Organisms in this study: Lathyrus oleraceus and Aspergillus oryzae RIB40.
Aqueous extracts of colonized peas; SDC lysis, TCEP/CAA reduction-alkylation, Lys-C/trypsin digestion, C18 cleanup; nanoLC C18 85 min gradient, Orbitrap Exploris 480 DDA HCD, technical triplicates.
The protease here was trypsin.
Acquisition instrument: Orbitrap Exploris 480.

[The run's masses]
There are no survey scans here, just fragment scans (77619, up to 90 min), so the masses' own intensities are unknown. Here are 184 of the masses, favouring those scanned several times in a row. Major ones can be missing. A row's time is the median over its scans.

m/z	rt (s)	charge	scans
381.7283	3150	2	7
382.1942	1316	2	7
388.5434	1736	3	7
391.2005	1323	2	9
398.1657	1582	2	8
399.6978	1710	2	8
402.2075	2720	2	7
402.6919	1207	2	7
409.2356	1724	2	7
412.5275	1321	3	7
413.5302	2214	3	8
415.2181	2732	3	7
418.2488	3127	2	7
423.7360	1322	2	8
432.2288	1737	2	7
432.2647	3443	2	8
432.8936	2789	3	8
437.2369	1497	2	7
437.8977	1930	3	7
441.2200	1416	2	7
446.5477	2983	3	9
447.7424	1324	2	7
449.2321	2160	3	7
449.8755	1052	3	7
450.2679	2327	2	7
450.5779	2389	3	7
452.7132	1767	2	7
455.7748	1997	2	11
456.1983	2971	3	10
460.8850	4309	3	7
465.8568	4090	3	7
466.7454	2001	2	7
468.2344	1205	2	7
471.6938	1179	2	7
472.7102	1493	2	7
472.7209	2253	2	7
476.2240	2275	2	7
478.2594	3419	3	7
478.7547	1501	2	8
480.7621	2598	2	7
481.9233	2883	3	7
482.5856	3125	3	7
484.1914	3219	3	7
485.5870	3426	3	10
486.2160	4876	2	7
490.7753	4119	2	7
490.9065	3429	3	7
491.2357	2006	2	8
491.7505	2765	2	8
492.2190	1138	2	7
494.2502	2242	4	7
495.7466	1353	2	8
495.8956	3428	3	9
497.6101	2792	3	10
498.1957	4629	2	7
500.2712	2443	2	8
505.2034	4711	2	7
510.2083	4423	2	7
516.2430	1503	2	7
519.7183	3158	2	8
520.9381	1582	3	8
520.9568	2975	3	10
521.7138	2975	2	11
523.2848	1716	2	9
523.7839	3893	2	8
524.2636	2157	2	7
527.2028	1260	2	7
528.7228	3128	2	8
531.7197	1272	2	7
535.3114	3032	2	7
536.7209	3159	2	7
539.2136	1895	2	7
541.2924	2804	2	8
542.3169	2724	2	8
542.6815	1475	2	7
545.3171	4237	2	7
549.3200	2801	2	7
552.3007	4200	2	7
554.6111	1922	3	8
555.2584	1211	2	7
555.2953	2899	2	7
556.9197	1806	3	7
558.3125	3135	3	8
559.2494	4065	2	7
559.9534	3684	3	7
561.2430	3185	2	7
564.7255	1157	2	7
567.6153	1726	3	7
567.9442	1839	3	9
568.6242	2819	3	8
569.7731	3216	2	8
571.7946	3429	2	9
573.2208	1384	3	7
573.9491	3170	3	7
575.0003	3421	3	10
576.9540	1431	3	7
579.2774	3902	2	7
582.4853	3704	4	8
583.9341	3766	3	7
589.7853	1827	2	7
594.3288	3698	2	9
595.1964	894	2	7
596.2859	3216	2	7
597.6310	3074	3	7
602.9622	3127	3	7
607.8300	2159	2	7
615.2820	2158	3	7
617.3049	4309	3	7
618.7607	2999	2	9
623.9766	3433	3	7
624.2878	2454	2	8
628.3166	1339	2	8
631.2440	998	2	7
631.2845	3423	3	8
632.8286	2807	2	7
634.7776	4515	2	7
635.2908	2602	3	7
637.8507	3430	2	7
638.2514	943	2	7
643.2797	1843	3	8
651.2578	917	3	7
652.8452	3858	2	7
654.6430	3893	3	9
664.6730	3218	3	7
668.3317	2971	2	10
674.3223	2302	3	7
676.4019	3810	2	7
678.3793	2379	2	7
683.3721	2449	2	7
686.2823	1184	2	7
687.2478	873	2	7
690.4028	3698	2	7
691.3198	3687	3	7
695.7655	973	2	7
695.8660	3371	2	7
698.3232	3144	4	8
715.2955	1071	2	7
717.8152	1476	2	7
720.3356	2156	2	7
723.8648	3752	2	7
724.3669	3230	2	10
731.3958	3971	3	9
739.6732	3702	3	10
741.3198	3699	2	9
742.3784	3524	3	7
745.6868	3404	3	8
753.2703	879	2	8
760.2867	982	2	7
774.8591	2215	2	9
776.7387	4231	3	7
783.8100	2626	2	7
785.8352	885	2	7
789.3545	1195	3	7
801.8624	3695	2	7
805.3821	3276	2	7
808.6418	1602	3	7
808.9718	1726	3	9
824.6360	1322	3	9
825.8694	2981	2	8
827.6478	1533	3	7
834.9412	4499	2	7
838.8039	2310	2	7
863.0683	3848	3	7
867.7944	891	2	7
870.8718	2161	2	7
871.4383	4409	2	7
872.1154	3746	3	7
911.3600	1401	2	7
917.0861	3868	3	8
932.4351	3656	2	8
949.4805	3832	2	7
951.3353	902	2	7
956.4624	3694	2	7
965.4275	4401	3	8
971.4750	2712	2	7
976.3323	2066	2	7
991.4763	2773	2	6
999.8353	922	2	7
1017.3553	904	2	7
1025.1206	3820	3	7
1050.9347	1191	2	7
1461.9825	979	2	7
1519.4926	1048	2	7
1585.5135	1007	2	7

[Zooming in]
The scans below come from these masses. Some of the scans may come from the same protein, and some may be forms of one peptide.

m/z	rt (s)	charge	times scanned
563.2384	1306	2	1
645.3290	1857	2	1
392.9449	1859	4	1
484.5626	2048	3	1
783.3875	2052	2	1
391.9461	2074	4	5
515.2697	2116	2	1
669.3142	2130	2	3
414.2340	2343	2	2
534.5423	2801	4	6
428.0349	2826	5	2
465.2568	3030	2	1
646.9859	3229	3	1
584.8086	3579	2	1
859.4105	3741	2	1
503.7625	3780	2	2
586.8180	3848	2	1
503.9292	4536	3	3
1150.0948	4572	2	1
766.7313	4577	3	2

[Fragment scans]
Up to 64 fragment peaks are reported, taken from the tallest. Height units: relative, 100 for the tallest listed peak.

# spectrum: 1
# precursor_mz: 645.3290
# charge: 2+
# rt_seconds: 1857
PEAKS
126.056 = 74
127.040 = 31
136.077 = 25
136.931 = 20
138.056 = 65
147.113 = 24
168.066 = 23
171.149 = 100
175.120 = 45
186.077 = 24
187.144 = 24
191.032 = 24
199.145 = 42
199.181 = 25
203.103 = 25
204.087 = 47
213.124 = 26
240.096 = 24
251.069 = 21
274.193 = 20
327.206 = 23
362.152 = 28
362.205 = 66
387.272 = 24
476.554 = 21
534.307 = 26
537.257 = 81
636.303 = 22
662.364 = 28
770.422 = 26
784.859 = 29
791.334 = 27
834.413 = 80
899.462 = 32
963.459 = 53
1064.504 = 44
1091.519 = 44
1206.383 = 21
Plausible peptides:
1. VVQEGN[Deamidated]GAM[Oxidation]LVR (highly likely, 95%)
Peak annotations:
175.120 y1
387.272 y3
534.307 y4
662.364 y6
834.413 y8
963.459 y9
1091.519 y10
199.145 b2
327.206 b3
770.422 y8-CH4SO
899.462 y9-CH4SO
537.257 y10-H2O 2+
171.149 a2

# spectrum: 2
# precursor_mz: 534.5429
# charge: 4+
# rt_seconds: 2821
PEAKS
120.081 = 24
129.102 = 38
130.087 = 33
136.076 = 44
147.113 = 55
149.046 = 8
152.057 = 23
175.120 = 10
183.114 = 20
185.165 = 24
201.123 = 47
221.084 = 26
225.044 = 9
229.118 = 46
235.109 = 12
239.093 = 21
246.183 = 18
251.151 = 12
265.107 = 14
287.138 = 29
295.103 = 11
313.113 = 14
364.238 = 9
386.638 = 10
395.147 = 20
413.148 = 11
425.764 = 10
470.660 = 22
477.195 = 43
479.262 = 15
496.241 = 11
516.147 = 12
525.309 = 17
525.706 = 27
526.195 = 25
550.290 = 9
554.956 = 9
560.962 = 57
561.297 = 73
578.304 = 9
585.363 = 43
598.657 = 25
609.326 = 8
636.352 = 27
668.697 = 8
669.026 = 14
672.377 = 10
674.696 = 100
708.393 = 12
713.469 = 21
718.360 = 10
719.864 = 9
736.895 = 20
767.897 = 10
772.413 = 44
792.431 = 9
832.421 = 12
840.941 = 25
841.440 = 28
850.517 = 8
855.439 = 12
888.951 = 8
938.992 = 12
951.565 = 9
Plausible peptides:
1. LDLLHAEGTYATHKPEIVK (almost certain, 99%)
Peak annotations:
147.113 y1
246.183 y2
585.363 y5
713.469 y6
850.517 y7
425.764 y7 2+
951.565 y8
672.377 y12 2+
736.895 y13 2+
772.413 y14 2+
840.941 y15 2+
560.962 y15 3+
598.657 y16 3+
636.352 y17 3+
674.696 y18 3+
229.118 b2
792.431 b7
888.951 b16 2+
129.102 y1-H2O
130.087 y1-NH3
832.421 y15-NH3 2+
201.123 a2
235.109 int YA
251.151 int LH
364.238 int LLH
479.262 int DLLH
136.076 immonium Y
561.297 y15 3+ iso1
841.440 y15 2+ iso1

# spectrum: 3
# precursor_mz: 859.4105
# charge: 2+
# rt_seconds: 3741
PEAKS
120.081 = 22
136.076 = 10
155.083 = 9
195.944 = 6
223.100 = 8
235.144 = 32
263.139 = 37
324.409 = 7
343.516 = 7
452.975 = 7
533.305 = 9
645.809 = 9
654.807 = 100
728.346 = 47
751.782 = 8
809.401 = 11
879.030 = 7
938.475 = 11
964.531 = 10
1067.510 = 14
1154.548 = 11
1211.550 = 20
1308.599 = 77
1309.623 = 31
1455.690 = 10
Plausible peptides:
1. VYFPGSEEFEVASTR (almost certain, 99%)
Peak annotations:
533.305 y5
809.401 y7
938.475 y8
1067.510 y9
1154.548 y10
1211.550 y11
1308.599 y12
654.807 y12 2+
1455.690 y13
728.346 y13 2+
263.139 b2
645.809 y12-H2O 2+
235.144 a2
155.083 int PG
120.081 immonium F
136.076 immonium Y

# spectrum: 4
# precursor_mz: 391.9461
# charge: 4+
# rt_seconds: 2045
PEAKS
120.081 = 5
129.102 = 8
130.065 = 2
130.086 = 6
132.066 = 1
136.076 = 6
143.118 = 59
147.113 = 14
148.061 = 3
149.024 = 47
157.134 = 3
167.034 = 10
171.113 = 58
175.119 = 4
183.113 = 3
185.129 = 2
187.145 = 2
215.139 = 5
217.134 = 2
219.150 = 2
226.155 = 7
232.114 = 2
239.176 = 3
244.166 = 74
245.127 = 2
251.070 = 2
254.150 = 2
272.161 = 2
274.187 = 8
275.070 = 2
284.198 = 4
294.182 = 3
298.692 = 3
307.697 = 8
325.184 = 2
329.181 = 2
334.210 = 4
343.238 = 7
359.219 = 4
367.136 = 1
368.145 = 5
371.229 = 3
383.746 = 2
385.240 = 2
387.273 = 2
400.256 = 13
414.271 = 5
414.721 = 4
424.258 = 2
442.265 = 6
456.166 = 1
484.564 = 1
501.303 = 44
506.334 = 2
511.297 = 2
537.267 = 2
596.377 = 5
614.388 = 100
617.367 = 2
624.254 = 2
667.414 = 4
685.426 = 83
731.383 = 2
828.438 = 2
Plausible peptides:
1. LDNHWAPGYHNIK (more likely than not, 70%)
Peak annotations:
147.113 y1
511.297 y4
731.383 y6
828.438 y7
414.721 y7 2+
484.564 y12 3+
129.102 y1-H2O
130.086 y1-NH3
136.076 immonium Y

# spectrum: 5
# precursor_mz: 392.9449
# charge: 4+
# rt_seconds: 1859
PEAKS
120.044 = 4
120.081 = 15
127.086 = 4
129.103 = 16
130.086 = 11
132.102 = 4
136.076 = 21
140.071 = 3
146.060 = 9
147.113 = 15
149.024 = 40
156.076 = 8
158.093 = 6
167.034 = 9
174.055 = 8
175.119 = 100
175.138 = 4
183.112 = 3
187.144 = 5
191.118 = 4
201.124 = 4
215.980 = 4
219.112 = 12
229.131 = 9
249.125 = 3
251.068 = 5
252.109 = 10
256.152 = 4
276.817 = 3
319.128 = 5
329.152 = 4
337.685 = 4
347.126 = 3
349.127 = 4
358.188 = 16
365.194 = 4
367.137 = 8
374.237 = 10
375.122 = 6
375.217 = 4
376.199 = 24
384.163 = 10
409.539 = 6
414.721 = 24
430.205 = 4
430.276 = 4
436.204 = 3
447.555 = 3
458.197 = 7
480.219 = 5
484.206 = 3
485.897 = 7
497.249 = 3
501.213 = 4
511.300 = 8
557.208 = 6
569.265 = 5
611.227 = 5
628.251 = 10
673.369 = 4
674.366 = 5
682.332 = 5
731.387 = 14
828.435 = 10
Plausible peptides:
1. LDNHW[Trp->Kynurenin]APGYHNIK (highly likely, 85%)
Peak annotations:
147.113 y1
374.237 y3
511.300 y4
256.152 y4 2+
674.366 y5
337.685 y5 2+
731.387 y6
828.435 y7
414.721 y7 2+
276.817 y7 3+
409.539 y10 3+
447.555 y11 3+
485.897 y12 3+
480.219 b4
129.103 y1-H2O
130.086 y1-NH3
201.124 a2
365.194 int HNI
367.137 int DNH
557.208 int DNHW[Trp->Kynurenin]
682.332 int PGYHNI
136.076 immonium Y

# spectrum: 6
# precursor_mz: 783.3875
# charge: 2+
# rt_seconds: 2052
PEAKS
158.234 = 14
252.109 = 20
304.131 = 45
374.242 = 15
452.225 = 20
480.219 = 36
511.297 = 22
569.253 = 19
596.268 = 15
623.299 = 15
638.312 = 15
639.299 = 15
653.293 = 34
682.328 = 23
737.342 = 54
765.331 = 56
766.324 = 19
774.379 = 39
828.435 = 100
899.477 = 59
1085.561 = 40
Plausible peptides:
1. LDNHWAPGYHNIK via the M+1 peak (almost certain, 99%)
Peak annotations:
374.242 y3
511.297 y4
828.435 y7
899.477 y8
1085.561 y9
480.219 b4
737.342 b6
596.268 b10 2+
653.293 b11 2+
452.225 a4
774.379 p-NH3 2+
252.109 int NH
682.328 int PGYHNI

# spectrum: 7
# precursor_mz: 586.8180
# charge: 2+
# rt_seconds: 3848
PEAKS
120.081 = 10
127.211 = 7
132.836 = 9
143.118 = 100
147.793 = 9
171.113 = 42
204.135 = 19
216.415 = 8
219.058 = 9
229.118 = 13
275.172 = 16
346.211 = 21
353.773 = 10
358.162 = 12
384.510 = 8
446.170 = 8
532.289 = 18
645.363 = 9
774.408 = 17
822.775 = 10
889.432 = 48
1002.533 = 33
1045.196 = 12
Plausible peptides:
1. AVIDELWAAGK (almost certain, 99%)
Peak annotations:
204.135 y2
275.172 y3
346.211 y4
532.289 y5
645.363 y6
774.408 y7
889.432 y8
1002.533 y9
171.113 b2
143.118 a2
229.118 int ID
358.162 int IDE

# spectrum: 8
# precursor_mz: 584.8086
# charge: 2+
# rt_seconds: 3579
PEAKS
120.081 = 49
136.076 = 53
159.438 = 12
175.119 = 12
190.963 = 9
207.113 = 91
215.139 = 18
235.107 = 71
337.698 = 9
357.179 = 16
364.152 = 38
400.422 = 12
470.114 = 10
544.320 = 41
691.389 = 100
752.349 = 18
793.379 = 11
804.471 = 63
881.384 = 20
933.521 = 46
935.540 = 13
Plausible peptides:
1. AYEIFANAIR via the M+1 peak (highly likely, 90%)
Peak annotations:
175.119 y1
544.320 y5
691.389 y6
804.471 y7
933.521 y8
235.107 b2
364.152 b3
207.113 a2
120.081 immonium F
136.076 immonium Y

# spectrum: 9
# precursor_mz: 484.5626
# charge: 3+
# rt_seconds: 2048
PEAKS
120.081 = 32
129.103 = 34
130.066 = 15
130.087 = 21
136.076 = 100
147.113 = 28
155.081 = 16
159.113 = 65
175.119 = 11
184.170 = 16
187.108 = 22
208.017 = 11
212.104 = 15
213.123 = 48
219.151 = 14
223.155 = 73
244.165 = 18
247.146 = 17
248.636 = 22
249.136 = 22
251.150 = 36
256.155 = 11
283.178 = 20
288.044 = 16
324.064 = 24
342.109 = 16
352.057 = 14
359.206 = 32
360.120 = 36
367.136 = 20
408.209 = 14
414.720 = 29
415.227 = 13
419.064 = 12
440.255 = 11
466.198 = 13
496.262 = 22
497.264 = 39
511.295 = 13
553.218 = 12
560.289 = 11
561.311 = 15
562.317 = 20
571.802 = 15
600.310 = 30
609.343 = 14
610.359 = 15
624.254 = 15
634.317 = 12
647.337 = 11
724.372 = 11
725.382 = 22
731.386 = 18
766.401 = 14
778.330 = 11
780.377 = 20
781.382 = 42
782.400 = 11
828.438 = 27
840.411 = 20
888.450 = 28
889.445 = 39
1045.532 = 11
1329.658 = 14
Relative to scan 5, this peptide measures about 117.08 Da lighter. Recurring here: scan 5's y1, y4, y4 2+, y6, y7 and y7 2+.
Plausible peptides:
1. DNHWAPGYHNIK (almost certain, 99%)
Peak annotations:
147.113 y1
511.295 y4
256.155 y4 2+
731.386 y6
828.438 y7
414.720 y7 2+
408.209 y10 3+
367.136 b3
553.218 b4
624.254 b5
778.330 b7
129.103 y1-H2O
130.087 y1-NH3
136.076 immonium Y

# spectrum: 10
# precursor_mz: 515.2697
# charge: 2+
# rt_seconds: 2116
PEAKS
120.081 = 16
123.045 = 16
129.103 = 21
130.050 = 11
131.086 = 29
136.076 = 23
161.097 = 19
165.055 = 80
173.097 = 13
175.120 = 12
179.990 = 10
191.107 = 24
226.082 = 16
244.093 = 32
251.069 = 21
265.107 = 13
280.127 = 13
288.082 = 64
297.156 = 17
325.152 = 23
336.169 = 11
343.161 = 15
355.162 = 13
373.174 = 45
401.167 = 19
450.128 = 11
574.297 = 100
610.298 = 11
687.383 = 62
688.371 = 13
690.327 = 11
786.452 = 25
Plausible peptides:
1. ENVLGEVNR (almost certain, 99%)
Peak annotations:
175.120 y1
574.297 y5
687.383 y6
786.452 y7
244.093 b2
343.161 b3
226.082 b2-H2O
325.152 b3-H2O

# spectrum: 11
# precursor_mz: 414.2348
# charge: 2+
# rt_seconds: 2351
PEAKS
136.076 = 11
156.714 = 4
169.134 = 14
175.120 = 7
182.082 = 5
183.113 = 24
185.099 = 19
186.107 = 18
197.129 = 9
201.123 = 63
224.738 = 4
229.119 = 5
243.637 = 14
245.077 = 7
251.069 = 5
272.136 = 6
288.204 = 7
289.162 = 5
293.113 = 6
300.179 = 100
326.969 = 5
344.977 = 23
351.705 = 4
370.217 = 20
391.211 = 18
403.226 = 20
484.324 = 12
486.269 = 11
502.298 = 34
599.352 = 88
Plausible peptides:
1. DLPVDLR (almost certain, 99%)
Peak annotations:
175.120 y1
288.204 y2
403.226 y3
502.298 y4
599.352 y5
300.179 y5 2+
229.119 b2
201.123 a2
169.134 int PV-CO
197.129 int PV

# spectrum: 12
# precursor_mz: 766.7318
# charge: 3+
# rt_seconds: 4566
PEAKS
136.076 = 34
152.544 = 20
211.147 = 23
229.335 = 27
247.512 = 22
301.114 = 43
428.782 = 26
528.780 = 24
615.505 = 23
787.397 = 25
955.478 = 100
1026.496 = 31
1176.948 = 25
Plausible peptides:
1. GENILSAPLITYAPAGPELDEK (about even, 60%)
Peak annotations:
787.397 y7
955.478 y9
1026.496 y10
301.114 b3
136.076 immonium Y

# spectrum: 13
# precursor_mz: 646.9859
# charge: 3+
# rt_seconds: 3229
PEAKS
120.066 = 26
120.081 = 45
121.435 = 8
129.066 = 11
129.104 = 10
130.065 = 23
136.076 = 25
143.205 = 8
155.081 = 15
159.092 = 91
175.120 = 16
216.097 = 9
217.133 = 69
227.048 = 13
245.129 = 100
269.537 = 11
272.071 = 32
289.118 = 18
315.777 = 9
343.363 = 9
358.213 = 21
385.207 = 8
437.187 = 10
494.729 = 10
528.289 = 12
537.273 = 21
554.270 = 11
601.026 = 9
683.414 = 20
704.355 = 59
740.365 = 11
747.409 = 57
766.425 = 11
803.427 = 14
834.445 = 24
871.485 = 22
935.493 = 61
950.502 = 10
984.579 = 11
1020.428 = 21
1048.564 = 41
Plausible peptides:
1. FASHTPVTM[Oxidation]FVSAEEIR via the M+1 peak (highly likely, 85%)
Peak annotations:
175.120 y1
704.355 y6
803.427 y7
950.502 y8
740.365 b7
494.729 b9 2+
120.081 immonium F

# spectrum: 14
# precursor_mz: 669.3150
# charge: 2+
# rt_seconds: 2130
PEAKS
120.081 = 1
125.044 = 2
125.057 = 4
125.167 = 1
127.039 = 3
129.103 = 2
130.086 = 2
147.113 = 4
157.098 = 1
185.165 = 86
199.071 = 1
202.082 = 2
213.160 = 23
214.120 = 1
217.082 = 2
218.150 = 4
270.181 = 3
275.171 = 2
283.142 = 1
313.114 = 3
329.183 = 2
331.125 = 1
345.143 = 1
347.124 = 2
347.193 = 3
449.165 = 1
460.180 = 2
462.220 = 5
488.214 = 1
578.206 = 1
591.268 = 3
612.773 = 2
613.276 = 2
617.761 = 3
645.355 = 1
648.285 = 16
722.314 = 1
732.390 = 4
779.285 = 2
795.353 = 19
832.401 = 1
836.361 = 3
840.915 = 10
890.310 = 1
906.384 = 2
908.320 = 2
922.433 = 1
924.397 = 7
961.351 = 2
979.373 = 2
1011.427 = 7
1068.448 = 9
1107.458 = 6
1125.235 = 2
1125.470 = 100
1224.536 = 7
Plausible peptides:
1. LVGGSEFGEDEAK (almost certain, 99%)
Peak annotations:
147.113 y1
218.150 y2
347.193 y3
462.220 y4
591.268 y5
648.285 y6
795.353 y7
924.397 y8
1011.427 y9
1068.448 y10
1125.470 y11
1224.536 y12
612.773 y12 2+
213.160 b2
270.181 b3
129.103 y1-H2O
130.086 y1-NH3
329.183 y3-H2O
906.384 y8-H2O
1107.458 y11-H2O
185.165 a2
157.098 int VG
199.071 int SE-H2O
202.082 int GGS
214.120 int VGG
217.082 int SE
331.125 int GGSE
449.165 int FGED
120.081 immonium F
613.276 y12 2+ iso1

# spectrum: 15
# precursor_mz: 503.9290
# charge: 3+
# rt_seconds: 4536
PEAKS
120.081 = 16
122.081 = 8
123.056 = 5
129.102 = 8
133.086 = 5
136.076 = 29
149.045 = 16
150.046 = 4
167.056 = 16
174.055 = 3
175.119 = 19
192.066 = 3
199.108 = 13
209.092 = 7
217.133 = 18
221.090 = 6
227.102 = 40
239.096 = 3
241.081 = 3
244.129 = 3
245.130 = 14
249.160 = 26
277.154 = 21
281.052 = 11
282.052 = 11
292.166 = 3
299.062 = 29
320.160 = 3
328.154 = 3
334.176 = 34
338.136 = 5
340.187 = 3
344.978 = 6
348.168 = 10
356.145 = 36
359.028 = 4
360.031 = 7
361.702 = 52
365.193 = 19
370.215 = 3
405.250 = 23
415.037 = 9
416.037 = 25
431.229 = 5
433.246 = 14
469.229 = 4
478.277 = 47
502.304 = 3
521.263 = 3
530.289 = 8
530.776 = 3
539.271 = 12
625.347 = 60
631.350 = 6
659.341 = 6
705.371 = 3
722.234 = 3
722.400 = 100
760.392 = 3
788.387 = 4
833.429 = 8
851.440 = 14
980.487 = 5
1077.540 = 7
Plausible peptides:
1. LYGVPEEPFIW[Trp->Kynurenin]R (highly likely, 90%)
Peak annotations:
175.119 y1
365.193 y2
478.277 y3
625.347 y4
722.400 y5
361.702 y5 2+
851.440 y6
980.487 y7
1077.540 y8
539.271 y8 2+
277.154 b2
334.176 b3
433.246 b4
659.341 b6
788.387 b7
348.168 y2-NH3
705.371 y5-NH3
833.429 y6-H2O
249.160 a2
405.250 a4
760.392 a7
199.108 int PE-CO
209.092 int PE-H2O
217.133 int PF-CO
227.102 int PE
245.130 int PF
320.160 int YGV
338.136 int PEE-H2O
356.145 int PEE
120.081 immonium F
136.076 immonium Y

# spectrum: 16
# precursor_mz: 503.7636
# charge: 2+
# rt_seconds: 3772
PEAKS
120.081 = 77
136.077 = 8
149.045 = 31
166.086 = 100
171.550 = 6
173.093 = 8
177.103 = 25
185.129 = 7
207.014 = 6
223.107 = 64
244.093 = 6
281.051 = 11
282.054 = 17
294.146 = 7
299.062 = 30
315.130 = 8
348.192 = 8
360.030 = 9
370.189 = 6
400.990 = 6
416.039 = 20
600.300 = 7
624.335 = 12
Plausible peptides:
1. LADQLTAAGF (highly likely, 90%)
Peak annotations:
166.086 y1
223.107 y2
294.146 y3
185.129 b2
624.335 b6-H2O
173.093 int TA
244.093 int DQ
315.130 int ADQ
120.081 immonium F

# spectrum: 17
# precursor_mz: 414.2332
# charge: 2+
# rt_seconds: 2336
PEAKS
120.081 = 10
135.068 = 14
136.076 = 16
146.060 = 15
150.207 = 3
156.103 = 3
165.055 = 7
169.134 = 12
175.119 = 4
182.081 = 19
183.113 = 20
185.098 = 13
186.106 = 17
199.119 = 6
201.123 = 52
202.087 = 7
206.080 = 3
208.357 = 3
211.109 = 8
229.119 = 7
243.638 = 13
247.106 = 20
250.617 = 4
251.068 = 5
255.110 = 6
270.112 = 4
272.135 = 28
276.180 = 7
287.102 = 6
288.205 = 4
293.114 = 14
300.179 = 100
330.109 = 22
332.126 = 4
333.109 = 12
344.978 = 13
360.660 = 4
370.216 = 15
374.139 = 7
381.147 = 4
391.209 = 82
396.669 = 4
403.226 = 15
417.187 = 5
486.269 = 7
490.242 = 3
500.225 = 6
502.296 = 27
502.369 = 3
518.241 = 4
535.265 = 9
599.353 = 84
Same precursor as scan 11 and at about the same time. The peaks in common include that scan's b2, y1, y2, y3, y4, y5 and y5 2+.
Plausible peptides:
1. DLPVDLR (highly likely, 95%)
Peak annotations:
175.119 y1
288.205 y2
403.226 y3
502.296 y4
599.353 y5
300.179 y5 2+
229.119 b2
211.109 b2-H2O
201.123 a2

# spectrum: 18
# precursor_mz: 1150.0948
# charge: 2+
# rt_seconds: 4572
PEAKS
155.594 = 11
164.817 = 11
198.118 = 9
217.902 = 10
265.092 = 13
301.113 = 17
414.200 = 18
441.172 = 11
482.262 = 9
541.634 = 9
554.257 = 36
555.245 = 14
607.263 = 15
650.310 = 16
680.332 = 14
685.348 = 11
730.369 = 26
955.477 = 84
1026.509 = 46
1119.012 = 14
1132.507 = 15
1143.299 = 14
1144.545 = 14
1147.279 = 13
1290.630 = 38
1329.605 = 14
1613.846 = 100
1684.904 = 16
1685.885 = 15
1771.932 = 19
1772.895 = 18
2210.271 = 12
Plausible peptides:
1. GENILSAPLITYAPAGPELDEK via the M+1 peak (highly likely, 90%)
Peak annotations:
730.369 y6
955.477 y9
1026.509 y10
1290.630 y12
1613.846 y15
1684.904 y16
1771.932 y17
301.113 b3
414.200 b4
685.348 b7

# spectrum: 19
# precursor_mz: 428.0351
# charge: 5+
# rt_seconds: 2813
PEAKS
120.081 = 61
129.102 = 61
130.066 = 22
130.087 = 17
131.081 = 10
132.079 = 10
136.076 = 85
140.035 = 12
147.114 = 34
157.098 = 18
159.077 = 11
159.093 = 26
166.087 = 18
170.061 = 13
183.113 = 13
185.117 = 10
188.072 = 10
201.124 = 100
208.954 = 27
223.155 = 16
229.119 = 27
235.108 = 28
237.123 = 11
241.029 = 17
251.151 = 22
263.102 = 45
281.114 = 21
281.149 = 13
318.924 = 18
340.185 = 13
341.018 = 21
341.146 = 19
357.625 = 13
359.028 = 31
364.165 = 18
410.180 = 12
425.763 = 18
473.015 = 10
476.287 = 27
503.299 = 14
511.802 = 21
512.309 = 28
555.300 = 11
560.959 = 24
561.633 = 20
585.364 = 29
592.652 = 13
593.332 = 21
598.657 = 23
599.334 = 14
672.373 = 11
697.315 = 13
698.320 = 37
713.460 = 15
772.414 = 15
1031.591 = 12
Plausible peptides:
1. LDLLHAEGTYATHKPEIVK via the M+1 peak (almost certain, 99%)
Peak annotations:
147.114 y1
585.364 y5
713.460 y6
425.763 y7 2+
476.287 y8 2+
511.802 y9 2+
593.332 y10 2+
672.373 y12 2+
772.414 y14 2+
560.959 y15 3+
598.657 y16 3+
229.119 b2
129.102 y1-H2O
130.087 y1-NH3
201.124 a2
136.076 immonium Y

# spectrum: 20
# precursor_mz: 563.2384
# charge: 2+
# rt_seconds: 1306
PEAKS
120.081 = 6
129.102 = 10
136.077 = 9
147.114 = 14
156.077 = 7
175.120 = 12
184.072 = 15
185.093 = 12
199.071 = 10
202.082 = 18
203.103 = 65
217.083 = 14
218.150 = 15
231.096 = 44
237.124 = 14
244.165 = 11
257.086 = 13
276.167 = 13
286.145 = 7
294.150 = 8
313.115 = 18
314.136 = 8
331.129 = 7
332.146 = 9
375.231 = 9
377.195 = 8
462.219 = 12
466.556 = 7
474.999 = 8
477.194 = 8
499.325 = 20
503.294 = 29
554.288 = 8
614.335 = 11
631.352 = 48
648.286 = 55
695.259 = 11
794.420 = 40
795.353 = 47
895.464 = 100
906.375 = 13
Against scan 14, the neutral mass is about 212.15 Da lighter. Shared peaks include scan 14's y1, y2, y4, y6 and y7.
Plausible peptides:
1. GGSEFGEDEAK (almost certain, 99%)
Peak annotations:
147.114 y1
218.150 y2
462.219 y4
648.286 y6
795.353 y7
202.082 b3
331.129 b4
129.102 y1-H2O
906.375 y8-H2O
184.072 b3-H2O
313.115 b4-H2O
120.081 immonium F

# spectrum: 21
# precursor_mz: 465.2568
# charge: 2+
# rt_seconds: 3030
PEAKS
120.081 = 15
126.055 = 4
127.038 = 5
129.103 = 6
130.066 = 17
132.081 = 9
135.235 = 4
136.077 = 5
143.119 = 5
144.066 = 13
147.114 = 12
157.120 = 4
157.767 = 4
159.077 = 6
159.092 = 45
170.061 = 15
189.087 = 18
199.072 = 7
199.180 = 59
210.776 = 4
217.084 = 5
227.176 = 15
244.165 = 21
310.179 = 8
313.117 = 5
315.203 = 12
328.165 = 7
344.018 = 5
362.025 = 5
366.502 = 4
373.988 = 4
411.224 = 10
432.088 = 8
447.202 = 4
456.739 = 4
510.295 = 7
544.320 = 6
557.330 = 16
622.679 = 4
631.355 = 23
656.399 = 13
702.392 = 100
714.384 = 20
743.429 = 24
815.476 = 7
Plausible peptides:
1. WSVLEAPK (almost certain, 99%)
Peak annotations:
147.114 y1
244.165 y2
315.203 y3
557.330 y5
656.399 y6
743.429 y7
129.103 y1-H2O
411.224 int LEAP
159.092 immonium W
Likely co-fragmented peptide: LIASANAIR (2+, m/z 464.78): b2 227.176, y5 544.320, y6 631.355, y7 702.392, y8 815.476

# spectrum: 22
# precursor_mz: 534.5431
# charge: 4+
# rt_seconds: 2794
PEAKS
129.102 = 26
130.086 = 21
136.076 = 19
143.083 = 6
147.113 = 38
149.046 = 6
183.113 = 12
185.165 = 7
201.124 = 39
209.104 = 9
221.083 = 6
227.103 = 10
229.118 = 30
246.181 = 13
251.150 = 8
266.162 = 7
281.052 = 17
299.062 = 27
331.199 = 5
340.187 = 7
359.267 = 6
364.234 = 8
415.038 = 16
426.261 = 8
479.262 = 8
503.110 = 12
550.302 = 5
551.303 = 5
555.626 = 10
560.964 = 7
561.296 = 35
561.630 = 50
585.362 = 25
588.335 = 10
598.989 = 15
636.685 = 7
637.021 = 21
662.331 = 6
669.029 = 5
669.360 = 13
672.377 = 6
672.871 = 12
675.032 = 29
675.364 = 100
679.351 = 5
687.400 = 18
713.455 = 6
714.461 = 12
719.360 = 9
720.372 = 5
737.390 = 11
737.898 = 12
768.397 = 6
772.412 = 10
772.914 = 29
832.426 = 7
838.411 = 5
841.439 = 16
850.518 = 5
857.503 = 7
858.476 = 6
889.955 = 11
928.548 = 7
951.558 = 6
Same precursor as scan 2 and at about the same time. Recurring here: scan 2's y2, y5, y6, y7, y8, y12 2+, y14 2+ and y15 3+.
Plausible peptides:
1. LDLLHAEGTYATHKPEIVK (almost certain, 99%)
Peak annotations:
147.113 y1
246.181 y2
359.267 y3
585.362 y5
713.455 y6
850.518 y7
951.558 y8
672.377 y12 2+
772.412 y14 2+
560.964 y15 3+
229.118 b2
129.102 y1-H2O
130.086 y1-NH3
832.426 y15-NH3 2+
201.124 a2
340.187 int PEI
364.234 int LLH
479.262 int DLLH
136.076 immonium Y

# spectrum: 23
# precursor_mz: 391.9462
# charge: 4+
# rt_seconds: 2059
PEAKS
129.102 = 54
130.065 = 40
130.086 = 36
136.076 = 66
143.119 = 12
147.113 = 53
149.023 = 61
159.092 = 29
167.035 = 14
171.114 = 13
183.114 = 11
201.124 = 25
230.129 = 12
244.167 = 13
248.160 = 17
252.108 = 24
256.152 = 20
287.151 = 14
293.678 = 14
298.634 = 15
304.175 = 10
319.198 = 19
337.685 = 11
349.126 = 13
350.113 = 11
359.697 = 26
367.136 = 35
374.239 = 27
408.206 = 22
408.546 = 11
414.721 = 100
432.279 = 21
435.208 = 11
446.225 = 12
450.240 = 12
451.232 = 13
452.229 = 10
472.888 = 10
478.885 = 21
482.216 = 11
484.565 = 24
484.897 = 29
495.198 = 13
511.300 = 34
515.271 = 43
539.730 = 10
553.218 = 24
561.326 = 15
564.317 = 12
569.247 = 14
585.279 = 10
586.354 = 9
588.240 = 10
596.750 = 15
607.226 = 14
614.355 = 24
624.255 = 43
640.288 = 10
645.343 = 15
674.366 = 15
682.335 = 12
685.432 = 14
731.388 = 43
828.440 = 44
Relative to scan 5, the neutral mass is about 3.99 Da lighter. Recurring here: scan 5's y3, y4, y4 2+, y5, y5 2+, y6, y7 and y7 2+. Moved by the same mass, divided by the ion's charge: that scan's y10 3+ to 408.206, y11 3+ to 446.225, y12 3+ to 484.565.
Plausible peptides:
1. LDNHWAPGYHNIK (almost certain, 99%)
Peak annotations:
147.113 y1
374.239 y3
511.300 y4
256.152 y4 2+
674.366 y5
337.685 y5 2+
731.388 y6
828.440 y7
414.721 y7 2+
450.240 y8 2+
408.206 y10 3+
446.225 y11 3+
484.565 y12 3+
129.102 y1-H2O
130.086 y1-NH3
201.124 a2
367.136 int DNH
553.218 int DNHW
569.247 int PGYHN
682.335 int PGYHNI
136.076 immonium Y
159.092 immonium W
484.897 y12 3+ iso1
Likely co-fragmented peptide: FRPNVEIATK (3+, m/z 392.22): y2 248.160, b2 304.175, y3 319.198, y4 432.279, b4 515.271, y5 561.326

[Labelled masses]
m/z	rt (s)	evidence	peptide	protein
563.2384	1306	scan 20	GGSEFGEDEAK	cpaO
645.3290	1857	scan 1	VVQEGN[Deamidated]GAM[Oxidation]LVR	Profilin (Q2UBT7)
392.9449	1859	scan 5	LDNHW[Trp->Kynurenin]APGYHNIK	cpaO
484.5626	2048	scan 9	DNHWAPGYHNIK	cpaO
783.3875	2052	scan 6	LDNHWAPGYHNIK via the M+1 peak	cpaO
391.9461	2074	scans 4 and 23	LDNHWAPGYHNIK	cpaO
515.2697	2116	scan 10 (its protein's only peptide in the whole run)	ENVLGEVNR	DNA, SC020 (Q2U450) (rests on one peptide)
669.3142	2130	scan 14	LVGGSEFGEDEAK	cpaO
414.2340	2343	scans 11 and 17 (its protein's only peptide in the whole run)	DLPVDLR	Protein CNGC15a (A0A9D4W587) (rests on one peptide)
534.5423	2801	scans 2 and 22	LDLLHAEGTYATHKPEIVK	cpaO
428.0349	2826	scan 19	LDLLHAEGTYATHKPEIVK via the M+1 peak	cpaO
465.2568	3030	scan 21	WSVLEAPK	DNA, SC010 (Q2TWF2)
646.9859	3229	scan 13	FASHTPVTM[Oxidation]FVSAEEIR via the M+1 peak	cpaO
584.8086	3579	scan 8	AYEIFANAIR via the M+1 peak	DNA, SC010 (Q2TWF2)
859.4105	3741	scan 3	VYFPGSEEFEVASTR	DNA, SC010 (Q2TWF2)
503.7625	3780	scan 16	LADQLTAAGF	Profilin (Q2UBT7)
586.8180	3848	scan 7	AVIDELWAAGK	DNA, SC010 (Q2TWF2)
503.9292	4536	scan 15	LYGVPEEPFIW[Trp->Kynurenin]R	cpaO
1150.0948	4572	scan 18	GENILSAPLITYAPAGPELDEK via the M+1 peak	DNA, SC010 (Q2TWF2)
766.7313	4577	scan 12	GENILSAPLITYAPAGPELDEK (uncertain)	DNA, SC010 (Q2TWF2), if the peptide is right

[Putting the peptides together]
- Scans 1 and 16: 2 peptides of Profilin (AO090012000870, Q2UBT7). These scans cover residues 79-90 and 115-124 of its 124 residues.
- Scans 2, 5, 6, 9, 13, 14, 15, 19, 20, 22 and 23: 7 peptides of Beta-cyclopiazonate dehydrogenase (cpaO, Q2UG11). These scans cover residues 331-368 and 375-410 of its 455 residues. Scan 4 may belong here too.
- Scans 3, 7, 8, 18 and 21: 5 peptides of DNA, SC010 (AO090010000586, Q2TWF2). These scans cover residues 54-76, 145-155, 368-377 and 411-432 of its 500 residues. Scan 12 may belong here too.